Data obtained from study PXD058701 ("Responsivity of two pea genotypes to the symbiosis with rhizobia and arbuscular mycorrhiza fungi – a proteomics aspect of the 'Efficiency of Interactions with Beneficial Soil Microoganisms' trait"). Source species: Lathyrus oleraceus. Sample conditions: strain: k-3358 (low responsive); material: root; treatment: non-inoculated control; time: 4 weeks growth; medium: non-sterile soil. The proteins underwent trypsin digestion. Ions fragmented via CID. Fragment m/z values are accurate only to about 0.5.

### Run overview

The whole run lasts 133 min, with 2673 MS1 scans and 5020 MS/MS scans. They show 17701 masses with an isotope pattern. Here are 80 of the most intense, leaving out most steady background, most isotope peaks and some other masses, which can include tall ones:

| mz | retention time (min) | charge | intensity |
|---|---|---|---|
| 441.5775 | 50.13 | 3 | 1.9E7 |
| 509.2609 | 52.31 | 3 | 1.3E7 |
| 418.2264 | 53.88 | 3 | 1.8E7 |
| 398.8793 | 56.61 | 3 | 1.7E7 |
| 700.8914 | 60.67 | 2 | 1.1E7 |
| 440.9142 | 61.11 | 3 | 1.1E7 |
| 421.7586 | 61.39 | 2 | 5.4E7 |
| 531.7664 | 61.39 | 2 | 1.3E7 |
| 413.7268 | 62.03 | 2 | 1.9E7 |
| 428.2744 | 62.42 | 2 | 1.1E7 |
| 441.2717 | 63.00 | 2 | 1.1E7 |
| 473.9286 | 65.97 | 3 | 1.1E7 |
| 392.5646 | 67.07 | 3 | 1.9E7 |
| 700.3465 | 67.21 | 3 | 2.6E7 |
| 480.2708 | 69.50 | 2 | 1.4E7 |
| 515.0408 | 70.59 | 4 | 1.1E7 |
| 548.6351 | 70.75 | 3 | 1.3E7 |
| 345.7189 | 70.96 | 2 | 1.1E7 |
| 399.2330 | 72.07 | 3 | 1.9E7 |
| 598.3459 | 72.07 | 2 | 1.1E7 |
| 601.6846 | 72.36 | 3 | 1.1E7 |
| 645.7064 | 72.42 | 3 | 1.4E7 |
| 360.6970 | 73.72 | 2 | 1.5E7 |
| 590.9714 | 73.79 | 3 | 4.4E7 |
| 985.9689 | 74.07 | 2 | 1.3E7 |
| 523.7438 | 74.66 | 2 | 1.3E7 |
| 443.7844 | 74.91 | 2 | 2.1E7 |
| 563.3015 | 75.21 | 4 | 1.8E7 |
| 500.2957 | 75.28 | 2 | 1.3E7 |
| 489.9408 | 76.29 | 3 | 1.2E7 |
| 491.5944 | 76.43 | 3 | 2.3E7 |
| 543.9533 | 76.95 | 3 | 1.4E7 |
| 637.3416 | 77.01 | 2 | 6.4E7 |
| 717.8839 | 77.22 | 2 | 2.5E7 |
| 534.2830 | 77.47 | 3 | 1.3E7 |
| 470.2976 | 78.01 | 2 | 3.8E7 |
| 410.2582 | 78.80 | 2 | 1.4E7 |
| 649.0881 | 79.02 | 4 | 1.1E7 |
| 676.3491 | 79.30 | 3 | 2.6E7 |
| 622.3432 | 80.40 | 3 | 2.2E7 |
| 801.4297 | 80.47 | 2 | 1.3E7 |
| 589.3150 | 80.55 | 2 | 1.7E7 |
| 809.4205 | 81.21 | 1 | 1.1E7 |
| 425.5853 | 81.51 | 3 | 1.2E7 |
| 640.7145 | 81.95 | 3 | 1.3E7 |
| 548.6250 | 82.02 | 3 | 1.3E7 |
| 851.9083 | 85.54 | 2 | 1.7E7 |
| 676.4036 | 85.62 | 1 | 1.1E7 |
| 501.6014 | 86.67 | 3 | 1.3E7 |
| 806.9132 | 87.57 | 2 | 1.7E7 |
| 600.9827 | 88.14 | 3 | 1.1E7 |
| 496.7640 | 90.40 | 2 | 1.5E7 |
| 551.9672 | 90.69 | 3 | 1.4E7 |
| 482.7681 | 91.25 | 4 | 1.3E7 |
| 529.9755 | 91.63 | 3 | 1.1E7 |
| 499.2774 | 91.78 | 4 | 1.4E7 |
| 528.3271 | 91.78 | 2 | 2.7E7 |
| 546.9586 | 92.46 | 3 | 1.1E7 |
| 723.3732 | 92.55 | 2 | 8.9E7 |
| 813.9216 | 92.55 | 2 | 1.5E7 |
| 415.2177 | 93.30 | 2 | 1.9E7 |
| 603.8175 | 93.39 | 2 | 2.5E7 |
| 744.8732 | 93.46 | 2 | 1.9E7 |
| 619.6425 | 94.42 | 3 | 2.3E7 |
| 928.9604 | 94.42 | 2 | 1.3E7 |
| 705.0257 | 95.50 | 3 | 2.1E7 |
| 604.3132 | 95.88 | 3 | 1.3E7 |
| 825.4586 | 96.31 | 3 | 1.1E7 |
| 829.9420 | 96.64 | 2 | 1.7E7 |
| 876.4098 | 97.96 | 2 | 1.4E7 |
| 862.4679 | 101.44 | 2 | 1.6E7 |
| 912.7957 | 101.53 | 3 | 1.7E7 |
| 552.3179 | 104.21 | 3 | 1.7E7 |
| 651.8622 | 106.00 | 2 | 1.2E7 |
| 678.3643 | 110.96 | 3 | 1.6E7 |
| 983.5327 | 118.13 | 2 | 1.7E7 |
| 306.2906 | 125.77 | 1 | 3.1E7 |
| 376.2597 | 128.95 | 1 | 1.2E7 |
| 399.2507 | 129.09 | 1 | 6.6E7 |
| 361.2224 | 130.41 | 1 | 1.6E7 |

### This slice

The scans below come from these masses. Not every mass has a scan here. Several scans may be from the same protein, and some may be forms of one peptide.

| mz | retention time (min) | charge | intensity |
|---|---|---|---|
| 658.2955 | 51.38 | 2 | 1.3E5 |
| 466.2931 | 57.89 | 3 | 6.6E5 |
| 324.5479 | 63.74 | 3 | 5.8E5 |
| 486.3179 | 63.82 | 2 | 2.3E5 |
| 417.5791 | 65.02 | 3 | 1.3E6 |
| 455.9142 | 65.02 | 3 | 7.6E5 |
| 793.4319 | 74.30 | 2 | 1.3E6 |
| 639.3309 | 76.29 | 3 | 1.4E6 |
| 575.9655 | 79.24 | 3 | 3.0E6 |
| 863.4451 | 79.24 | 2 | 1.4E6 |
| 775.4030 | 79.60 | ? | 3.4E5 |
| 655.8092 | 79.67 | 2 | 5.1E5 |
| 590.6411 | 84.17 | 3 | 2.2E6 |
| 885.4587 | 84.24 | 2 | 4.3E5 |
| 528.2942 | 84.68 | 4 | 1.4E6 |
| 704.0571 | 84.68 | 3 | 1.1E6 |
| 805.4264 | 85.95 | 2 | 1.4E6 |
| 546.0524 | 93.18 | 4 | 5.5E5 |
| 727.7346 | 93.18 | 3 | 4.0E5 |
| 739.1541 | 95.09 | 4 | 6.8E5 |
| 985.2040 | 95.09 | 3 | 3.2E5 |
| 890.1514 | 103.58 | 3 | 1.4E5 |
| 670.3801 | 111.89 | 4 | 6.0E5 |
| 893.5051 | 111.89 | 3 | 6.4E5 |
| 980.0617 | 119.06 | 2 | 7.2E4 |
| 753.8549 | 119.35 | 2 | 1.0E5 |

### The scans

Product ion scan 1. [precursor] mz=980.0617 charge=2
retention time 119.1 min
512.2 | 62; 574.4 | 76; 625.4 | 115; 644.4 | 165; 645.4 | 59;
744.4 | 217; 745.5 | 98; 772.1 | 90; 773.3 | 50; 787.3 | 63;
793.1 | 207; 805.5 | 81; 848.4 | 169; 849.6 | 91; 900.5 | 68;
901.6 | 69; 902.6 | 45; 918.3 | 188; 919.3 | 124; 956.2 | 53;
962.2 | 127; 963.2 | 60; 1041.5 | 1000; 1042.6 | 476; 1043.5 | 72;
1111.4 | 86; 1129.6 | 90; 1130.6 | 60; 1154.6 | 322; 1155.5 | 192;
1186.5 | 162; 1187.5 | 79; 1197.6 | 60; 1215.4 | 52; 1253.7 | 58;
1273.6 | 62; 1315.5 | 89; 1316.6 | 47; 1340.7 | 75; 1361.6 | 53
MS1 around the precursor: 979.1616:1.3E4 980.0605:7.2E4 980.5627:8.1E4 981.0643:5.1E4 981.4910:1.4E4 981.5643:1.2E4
ID: LMVFQSVLPSIGIGALSAR (90%)
Fragment annotation:
y11-H2O++	512.2
y6	574.4
y8	744.4
y8 13C	745.5
b7-H2O	787.3
b7	805.5
b8-H2O	900.5
b8-NH3	901.6
b8-NH3 13C	902.6
b8	918.3
b8 13C	919.3
y11	1041.5
y11 13C	1042.6
y12	1154.6
y12 13C	1155.5
b11-H2O	1197.6
y13	1253.7
y14	1340.7

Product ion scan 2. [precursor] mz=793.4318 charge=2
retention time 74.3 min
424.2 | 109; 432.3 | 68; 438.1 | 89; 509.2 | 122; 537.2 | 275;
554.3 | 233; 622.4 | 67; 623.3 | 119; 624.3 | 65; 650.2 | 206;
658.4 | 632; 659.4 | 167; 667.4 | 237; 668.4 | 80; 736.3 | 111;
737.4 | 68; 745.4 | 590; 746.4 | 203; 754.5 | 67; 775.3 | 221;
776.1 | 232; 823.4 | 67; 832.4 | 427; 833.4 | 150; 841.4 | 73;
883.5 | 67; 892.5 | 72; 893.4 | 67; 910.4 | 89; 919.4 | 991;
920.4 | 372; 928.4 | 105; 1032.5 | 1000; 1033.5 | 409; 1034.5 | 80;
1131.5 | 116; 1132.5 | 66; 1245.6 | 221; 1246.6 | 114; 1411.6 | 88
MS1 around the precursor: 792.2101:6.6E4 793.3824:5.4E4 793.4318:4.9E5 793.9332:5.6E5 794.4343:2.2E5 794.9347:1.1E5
ID: VGAINVISSSPESAVR (99%)
Fragment annotation:
y4	432.3
b5-NH3	438.1
b6-NH3	537.2
b6	554.3
y12++	623.3
b7-NH3	650.2
y6	658.4
y6 13C	659.4
b7	667.4
b7 13C	668.4
b8-H2O	736.3
y7	745.4
y7 13C	746.4
b8	754.5
b9-H2O	823.4
y8	832.4
y8 13C	833.4
b9	841.4
b10-H2O	910.4
y9	919.4
y9 13C	920.4
b10	928.4
y10	1032.5
y10 13C	1033.5
y11	1131.5
y11 13C	1132.5
y12	1245.6
y12 13C	1246.6
b15	1411.6

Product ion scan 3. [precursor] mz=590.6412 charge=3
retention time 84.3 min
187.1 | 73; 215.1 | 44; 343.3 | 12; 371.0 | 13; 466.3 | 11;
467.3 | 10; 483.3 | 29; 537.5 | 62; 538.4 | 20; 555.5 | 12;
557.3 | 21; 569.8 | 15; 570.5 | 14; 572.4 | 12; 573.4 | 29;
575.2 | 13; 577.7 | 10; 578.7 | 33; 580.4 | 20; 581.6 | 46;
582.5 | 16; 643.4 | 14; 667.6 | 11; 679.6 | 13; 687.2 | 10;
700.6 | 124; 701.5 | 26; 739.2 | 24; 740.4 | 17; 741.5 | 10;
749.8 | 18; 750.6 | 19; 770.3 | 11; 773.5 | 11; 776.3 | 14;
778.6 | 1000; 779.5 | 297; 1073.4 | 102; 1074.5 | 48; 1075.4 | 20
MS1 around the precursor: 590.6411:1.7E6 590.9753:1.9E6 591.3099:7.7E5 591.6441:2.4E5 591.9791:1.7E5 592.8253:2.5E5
ID: TLGVNLVPGDLYDHEK (90%)
Fragment annotation:
a2	187.1
b2	215.1
y9++	537.5
y15+++	557.3
y12++	700.6
y14++	778.6
y9	1073.4
y9 13C	1074.5

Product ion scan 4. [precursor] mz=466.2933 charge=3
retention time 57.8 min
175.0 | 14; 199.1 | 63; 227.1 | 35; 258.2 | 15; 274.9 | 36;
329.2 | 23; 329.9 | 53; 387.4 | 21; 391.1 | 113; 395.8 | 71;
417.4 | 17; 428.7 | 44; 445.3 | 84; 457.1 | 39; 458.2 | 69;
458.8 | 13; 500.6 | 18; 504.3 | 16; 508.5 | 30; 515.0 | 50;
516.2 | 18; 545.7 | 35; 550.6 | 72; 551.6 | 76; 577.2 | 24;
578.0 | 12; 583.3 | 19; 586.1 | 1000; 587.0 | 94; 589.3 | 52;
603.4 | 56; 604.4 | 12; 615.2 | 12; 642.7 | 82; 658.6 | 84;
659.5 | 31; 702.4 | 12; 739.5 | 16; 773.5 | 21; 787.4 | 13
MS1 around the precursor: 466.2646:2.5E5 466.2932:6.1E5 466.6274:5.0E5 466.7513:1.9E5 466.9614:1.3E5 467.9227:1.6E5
ID: IIAAIKEAGNIKR (70%); LIAAIKEAGNIKR (30%)
Fragment annotation (first sequence):
a2	199.1
b2	227.1
y6++	329.9
y11+++	391.1
y12+++	428.7
y8++	458.2
y9++	515.0
y10++	550.6
y11++	586.1
y12++	642.7
y6	658.6
y6 13C	659.5
y7	787.4

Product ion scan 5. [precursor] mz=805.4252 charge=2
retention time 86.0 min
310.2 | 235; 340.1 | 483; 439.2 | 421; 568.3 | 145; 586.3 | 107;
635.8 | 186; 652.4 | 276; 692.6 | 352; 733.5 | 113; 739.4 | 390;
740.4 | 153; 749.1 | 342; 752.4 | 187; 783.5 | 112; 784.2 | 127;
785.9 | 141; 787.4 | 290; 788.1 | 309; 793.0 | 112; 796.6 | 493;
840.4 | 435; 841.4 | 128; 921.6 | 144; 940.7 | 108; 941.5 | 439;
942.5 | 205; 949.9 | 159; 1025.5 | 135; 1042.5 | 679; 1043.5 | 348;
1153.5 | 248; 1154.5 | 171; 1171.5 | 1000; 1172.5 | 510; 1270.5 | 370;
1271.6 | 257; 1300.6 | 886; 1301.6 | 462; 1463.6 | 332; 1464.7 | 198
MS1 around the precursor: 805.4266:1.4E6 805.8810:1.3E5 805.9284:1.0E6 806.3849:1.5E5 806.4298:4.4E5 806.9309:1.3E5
ID: [+42.0106]-ALLVETTTSGREYK (99%)
Fragment annotation:
y2	310.2
b3	340.1
y3 or b4	439.2
b5	568.3
y10++ or b11++	586.3
y11++	635.8
y5	652.4
y12++	692.6
y6	739.4
y6 13C	740.4
y13++	749.1
b7-H2O	752.4
precursor-H2O++	796.6
y7	840.4
y7 13C	841.4
y8	941.5
y8 13C	942.5
y9-NH3	1025.5
y9	1042.5
y9 13C	1043.5
y10-H2O	1153.5
y10	1171.5
y10 13C	1172.5
y11	1270.5
y11 13C	1271.6
b12	1300.6
b12 13C	1301.6
b13	1463.6
b13 13C	1464.7

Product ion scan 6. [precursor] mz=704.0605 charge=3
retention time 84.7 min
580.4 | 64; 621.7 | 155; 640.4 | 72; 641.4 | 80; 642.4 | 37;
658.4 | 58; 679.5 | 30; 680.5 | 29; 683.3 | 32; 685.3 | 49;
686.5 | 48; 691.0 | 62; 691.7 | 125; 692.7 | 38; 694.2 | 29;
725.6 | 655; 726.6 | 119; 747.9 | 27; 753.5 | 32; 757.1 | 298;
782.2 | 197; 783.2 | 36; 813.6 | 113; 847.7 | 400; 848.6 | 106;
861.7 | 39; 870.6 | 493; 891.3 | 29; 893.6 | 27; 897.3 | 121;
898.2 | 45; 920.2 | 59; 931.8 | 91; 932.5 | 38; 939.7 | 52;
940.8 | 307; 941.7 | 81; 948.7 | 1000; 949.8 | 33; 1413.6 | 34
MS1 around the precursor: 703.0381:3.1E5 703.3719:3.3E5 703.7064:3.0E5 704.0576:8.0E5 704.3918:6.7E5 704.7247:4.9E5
Compared with scan 3, the neutral mass is about 340.26 Da heavier. Shifted by that mass, divided by the ion's charge: scan 3's y9 to 1413.6 (y12 here), y12++ to 870.6 (y15++ here), y14++ to 948.7 (y17++ here).
ID: TLGVNLVPGDLYDHEKLVK (99%)
Fragment annotation:
b6-H2O	580.4
b12++ or y10-H2O++	621.7
y6	753.5
y13++	757.1
y14++	813.6
y15++	870.6
y16++	920.2
y17++	948.7
y12	1413.6

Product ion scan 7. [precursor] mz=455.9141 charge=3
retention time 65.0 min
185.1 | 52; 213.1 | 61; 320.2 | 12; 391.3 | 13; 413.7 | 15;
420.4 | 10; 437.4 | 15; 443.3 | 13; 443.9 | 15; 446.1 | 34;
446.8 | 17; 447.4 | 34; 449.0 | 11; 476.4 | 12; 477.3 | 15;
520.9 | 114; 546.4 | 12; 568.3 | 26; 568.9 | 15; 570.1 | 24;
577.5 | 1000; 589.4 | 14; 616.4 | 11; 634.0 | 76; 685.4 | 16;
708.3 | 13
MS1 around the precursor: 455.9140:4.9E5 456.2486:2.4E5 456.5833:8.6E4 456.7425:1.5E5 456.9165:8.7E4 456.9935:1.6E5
ID: VLISNPTWGNHK (90%)
Fragment annotation:
a2	185.1
b2	213.1
b8-H2O++	447.4
y9++	520.9
y10-H2O++	568.3
y10++	577.5
y11++	634.0

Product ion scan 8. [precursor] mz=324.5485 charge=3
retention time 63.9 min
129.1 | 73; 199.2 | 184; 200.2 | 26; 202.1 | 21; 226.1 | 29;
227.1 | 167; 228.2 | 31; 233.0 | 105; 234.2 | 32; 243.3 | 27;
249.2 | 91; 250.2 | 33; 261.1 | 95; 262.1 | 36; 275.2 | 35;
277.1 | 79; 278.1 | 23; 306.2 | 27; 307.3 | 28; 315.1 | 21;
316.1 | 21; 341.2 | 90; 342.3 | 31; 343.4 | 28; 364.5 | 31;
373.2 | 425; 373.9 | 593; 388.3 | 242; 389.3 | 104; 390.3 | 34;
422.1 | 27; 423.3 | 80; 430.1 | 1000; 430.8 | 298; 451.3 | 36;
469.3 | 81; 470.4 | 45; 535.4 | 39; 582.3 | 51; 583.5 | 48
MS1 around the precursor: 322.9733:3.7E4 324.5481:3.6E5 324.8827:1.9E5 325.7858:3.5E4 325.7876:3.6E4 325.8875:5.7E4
ID: ILYIKPPK (99%)
Fragment annotation:
a2	199.2
b2 or y2-NH3	227.1
y6+++	249.2
y3	341.2
y6++	373.2
y7++	430.1
y4	469.3
y5	582.3

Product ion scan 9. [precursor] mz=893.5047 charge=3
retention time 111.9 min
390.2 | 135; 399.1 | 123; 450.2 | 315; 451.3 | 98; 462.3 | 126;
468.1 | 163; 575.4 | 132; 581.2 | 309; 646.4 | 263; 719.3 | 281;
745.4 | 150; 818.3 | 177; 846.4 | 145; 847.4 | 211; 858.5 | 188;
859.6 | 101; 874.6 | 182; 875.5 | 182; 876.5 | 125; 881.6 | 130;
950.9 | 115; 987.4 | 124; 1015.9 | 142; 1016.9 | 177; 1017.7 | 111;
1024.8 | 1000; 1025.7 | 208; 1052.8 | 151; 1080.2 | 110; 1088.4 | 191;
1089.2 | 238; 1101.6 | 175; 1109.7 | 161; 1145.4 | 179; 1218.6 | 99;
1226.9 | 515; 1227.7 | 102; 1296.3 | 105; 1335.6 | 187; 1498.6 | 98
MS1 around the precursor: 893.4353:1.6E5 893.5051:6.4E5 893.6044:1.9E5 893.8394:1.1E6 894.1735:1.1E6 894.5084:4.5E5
ID: ILYIKPPKNIYSFNELVALWEK (99%)
Fragment annotation:
b3	390.2
y3	462.3
y4	575.4
y5	646.4
y6	745.4
y20+++	818.3
b14++	846.4
y7	858.5
y7 13C	859.6
y8	987.4
y17++	1024.8
b18++	1052.8
y9	1101.6
y19++	1145.4
y20++	1226.9
y11	1335.6

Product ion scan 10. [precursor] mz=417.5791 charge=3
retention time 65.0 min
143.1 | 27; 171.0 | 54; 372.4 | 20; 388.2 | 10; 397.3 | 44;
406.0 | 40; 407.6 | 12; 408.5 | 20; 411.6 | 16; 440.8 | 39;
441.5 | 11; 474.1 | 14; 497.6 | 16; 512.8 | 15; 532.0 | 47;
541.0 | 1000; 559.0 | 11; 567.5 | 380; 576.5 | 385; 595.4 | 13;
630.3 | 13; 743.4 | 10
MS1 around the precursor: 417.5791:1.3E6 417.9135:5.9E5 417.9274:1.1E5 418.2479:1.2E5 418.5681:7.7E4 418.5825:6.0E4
ID: VASLHLNQLGAK (99%)
Fragment annotation:
a2	143.1
b2	171.0
y8++	440.8
y10-H2O++	532.0
y10++	541.0
y11-H2O++	567.5
y11++	576.5
y6	630.3
y7	743.4

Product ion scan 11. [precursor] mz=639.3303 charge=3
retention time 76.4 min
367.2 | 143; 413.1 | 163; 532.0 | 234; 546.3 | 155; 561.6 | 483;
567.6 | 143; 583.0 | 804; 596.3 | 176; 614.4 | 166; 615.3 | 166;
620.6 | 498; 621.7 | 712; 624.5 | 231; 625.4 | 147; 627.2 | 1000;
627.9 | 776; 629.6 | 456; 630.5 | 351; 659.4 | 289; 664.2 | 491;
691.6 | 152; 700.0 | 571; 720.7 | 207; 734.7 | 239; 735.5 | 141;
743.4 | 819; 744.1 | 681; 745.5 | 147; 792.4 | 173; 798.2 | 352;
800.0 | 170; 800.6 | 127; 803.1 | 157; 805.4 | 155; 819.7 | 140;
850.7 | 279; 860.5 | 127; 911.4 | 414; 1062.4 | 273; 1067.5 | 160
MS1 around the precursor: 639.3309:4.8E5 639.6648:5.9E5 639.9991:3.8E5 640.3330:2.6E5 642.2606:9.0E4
ID: ESTLSDPTKANLLDHFK (90%)
Fragment annotation:
y4	546.3
y15+++	567.6
b6-H2O	615.3
b12++	629.6
y5	659.4
y12++	700.0
y13++ or b14++	743.4
y14++	800.0
b15-H2O++	803.1
y15++	850.7

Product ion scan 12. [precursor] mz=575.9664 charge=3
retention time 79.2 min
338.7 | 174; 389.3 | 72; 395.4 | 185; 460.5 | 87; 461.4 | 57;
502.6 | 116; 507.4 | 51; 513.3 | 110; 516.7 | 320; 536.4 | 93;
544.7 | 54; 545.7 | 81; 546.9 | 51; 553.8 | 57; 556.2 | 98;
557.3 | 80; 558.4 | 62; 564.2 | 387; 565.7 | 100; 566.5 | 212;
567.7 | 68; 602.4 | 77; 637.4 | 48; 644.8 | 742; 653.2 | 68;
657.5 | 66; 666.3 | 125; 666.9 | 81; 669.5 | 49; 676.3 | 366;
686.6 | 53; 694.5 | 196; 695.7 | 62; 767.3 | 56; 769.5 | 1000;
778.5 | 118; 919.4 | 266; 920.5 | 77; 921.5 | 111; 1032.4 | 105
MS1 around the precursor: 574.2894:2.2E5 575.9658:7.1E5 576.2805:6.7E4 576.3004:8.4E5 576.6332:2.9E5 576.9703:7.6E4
ID: AVFNKEDDIGTFTIR (99%)
Fragment annotation:
y3	389.3
y7-H2O++	395.4
b8++	460.5
b9++	516.7
y4	536.4
b10++	545.7
y5	637.4
b12++	669.5
y6	694.5
y13-H2O++	769.5
y13++	778.5
b8	919.4
b8 13C	920.5
b9	1032.4

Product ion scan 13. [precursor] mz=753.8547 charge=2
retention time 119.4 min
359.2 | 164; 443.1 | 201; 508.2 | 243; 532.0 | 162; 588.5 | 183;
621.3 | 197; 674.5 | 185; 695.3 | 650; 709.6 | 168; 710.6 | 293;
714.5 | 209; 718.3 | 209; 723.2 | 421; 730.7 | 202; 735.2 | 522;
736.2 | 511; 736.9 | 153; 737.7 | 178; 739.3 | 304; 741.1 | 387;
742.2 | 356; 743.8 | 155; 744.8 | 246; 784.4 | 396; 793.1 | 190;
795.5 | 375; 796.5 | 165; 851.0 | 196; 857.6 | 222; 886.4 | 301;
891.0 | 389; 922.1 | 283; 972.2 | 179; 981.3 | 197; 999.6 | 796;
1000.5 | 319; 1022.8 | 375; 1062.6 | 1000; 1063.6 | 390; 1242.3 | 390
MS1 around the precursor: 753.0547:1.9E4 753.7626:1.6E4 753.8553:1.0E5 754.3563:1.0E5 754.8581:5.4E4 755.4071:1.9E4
ID: YTTVEEYLDQFV (90%)
Fragment annotation:
y4	508.2
y5	621.3
b6	723.2
precursor-H2O++	744.8
y6	784.4
b7	886.4
b8-H2O	981.3
b8	999.6
b8 13C	1000.5
y10 or b10	1242.3

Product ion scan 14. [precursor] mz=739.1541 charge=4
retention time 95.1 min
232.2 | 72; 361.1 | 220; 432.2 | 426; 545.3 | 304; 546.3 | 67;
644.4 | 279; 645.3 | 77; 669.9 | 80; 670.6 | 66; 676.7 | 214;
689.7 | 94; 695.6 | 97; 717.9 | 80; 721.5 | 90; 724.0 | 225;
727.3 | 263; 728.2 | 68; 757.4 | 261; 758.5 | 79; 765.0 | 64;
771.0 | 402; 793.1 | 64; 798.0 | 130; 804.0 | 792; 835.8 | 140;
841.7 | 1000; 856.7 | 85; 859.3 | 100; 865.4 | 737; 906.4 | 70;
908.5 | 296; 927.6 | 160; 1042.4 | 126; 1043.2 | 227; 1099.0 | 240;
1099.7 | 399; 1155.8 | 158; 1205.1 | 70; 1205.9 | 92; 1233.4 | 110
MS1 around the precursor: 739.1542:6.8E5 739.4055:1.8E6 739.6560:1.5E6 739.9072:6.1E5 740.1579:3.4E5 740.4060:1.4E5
ID: ITIKPQTDRWVFPENNSGIIVLAEGR (90%)
Fragment annotation:
y2	232.2
y3	361.1
y4	432.2
y5	545.3
y5 13C	546.3
y6	644.4
y6 13C	645.3
b11++	669.9
b17+++	676.7
b18+++	695.6
y7	757.4
y7 13C	758.5
b20+++	771.0
b21+++	804.0
b22+++	841.7
b14++	856.7
b23+++	865.4
y9	927.6
b18++	1042.4
b19++	1099.0
b20++	1155.8
b21++	1205.1

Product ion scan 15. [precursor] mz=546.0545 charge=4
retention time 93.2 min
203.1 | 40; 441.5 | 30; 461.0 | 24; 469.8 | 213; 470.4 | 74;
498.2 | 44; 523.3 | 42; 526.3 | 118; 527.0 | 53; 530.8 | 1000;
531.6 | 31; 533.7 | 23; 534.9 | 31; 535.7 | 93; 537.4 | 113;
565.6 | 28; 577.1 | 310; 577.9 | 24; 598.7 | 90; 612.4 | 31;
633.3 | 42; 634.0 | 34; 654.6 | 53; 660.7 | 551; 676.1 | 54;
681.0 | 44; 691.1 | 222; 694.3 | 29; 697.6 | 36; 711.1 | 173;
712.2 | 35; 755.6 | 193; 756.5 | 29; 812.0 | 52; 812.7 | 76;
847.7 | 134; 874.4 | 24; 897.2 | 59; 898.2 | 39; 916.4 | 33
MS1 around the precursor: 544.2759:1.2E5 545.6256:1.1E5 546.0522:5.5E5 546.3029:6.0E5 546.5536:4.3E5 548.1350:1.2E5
ID: TTGEVALEDITLGVIHTQKR (99%)
Fragment annotation:
b2	203.1
y7++	441.5
y8++	469.8
y9++	526.3
y10++	577.1
y16+++	598.7
y11++	633.3
y18+++	660.7
y12++	691.1
y13++	755.6
y14++	812.0
y15++	847.7
y16++	897.2
b9	916.4

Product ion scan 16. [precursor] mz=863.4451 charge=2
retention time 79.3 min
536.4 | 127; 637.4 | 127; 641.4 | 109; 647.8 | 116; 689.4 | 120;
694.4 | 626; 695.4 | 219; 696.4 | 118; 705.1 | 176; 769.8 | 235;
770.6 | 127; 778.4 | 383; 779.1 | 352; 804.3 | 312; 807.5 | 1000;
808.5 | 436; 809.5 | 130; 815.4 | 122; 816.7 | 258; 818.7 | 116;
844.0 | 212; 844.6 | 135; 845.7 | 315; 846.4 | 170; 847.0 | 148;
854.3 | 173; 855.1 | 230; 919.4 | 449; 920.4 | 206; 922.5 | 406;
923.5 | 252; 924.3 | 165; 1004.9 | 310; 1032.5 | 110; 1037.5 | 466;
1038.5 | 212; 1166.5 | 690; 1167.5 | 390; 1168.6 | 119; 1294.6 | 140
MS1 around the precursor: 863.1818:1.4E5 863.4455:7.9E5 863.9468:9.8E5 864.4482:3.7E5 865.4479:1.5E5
The same neutral mass as scan 12, in a different charge state and at about the same time. The peaks in common include scan 12's b8, b9, y4, y5, y6 and y13++.
ID: AVFNKEDDIGTFTIR (99%)
Fragment annotation:
y4	536.4
y5	637.4
y11++	647.8
b6	689.4
y6	694.4
y6 13C	695.4
y12++	705.1
y13++	778.4
b7	804.3
y7	807.5
y7 13C	808.5
precursor-H2O++	854.3
b8	919.4
b8 13C	920.4
y8	922.5
y8 13C	923.5
b9	1032.5
y9	1037.5
y9 13C	1038.5
y10	1166.5
y10 13C	1167.5
y11	1294.6

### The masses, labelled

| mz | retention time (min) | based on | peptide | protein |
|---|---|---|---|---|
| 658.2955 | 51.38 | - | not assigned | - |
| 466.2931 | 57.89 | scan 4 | IIAAIKEAGNIKR (I or L uncertain) | Variant 3, Phenylcoumaran benzylic ether reductase Betv6 (A0A9D5A9G6) |
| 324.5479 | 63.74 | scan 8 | ILYIKPPK | Variant 3, Phenylcoumaran benzylic ether reductase Betv6 (A0A9D5A9G6) |
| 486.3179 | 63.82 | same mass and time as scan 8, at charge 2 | ILYIKPPK | Variant 3, Phenylcoumaran benzylic ether reductase Betv6 (A0A9D5A9G6) |
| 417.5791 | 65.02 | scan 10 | VASLHLNQLGAK | Adenosylhomocysteinase (A0A9D4WQ43) |
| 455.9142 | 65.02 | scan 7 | VLISNPTWGNHK | Aspartate aminotransferase (A0A9D4W2A0) |
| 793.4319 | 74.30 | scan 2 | VGAINVISSSPESAVR | Aspartate aminotransferase (A0A9D4W2A0) |
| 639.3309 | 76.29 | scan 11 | ESTLSDPTKANLLDHFK | Variant 3, Phenylcoumaran benzylic ether reductase Betv6 (A0A9D5A9G6) |
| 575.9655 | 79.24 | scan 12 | AVFNKEDDIGTFTIR | Variant 3, Phenylcoumaran benzylic ether reductase Betv6 (A0A9D5A9G6) |
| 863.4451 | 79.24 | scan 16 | AVFNKEDDIGTFTIR | Variant 3, Phenylcoumaran benzylic ether reductase Betv6 (A0A9D5A9G6) |
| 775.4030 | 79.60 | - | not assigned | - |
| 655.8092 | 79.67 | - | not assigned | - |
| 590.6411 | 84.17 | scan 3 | TLGVNLVPGDLYDHEK | Variant 3, Phenylcoumaran benzylic ether reductase Betv6 (A0A9D5A9G6) |
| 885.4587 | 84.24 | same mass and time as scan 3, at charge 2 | TLGVNLVPGDLYDHEK | Variant 3, Phenylcoumaran benzylic ether reductase Betv6 (A0A9D5A9G6) |
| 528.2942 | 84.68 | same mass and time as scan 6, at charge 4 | TLGVNLVPGDLYDHEKLVK | Variant 3, Phenylcoumaran benzylic ether reductase Betv6 (A0A9D5A9G6) |
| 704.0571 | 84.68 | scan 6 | TLGVNLVPGDLYDHEKLVK | Variant 3, Phenylcoumaran benzylic ether reductase Betv6 (A0A9D5A9G6) |
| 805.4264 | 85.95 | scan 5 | [+42.0106]-ALLVETTTSGREYK | Adenosylhomocysteinase (A0A9D4WQ43) |
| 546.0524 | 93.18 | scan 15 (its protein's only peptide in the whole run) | TTGEVALEDITLGVIHTQKR | Leghemoglobin 29 (A0A9D4WDC6) (rests on one peptide) |
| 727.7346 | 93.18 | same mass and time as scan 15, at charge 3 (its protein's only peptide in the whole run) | TTGEVALEDITLGVIHTQKR | Leghemoglobin 29 (A0A9D4WDC6) (rests on one peptide) |
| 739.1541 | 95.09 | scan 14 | ITIKPQTDRWVFPENNSGIIVLAEGR | Adenosylhomocysteinase (A0A9D4WQ43) |
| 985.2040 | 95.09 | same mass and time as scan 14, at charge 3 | ITIKPQTDRWVFPENNSGIIVLAEGR | Adenosylhomocysteinase (A0A9D4WQ43) |
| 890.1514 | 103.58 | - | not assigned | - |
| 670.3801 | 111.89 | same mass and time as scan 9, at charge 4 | ILYIKPPKNIYSFNELVALWEK | Variant 3, Phenylcoumaran benzylic ether reductase Betv6 (A0A9D5A9G6) |
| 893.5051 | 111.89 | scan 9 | ILYIKPPKNIYSFNELVALWEK | Variant 3, Phenylcoumaran benzylic ether reductase Betv6 (A0A9D5A9G6) |
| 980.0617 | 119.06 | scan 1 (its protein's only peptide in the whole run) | LMVFQSVLPSIGIGALSAR | Protein transport protein Sec24-like At4g32640 (A0A9D4WF72) (rests on one peptide) |
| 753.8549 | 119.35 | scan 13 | YTTVEEYLDQFV | Variant 3, Phenylcoumaran benzylic ether reductase Betv6 (A0A9D5A9G6) |

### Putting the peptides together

- Scans 2 and 7: 2 peptides of Aspartate aminotransferase (KIW84_060753, A0A9D4W2A0). These scans cover residues 177-188 and 310-325 of its 456 residues.
- Scans 3, 4, 6, 8, 9, 11, 12, 13 and 16: 8 peptides of Variant 3, Phenylcoumaran benzylic ether reductase Betv6 (KIW84_050533, A0A9D5A9G6). These scans cover residues 37-72, 95-107, 188-202, 213-234 and 299-310 of its 310 residues.
- Scans 5, 10 and 14: 3 peptides of Adenosylhomocysteinase (KIW84_052966, A0A9D4WQ43). These scans cover residues 2-15, 369-394 and 447-458 of its 485 residues.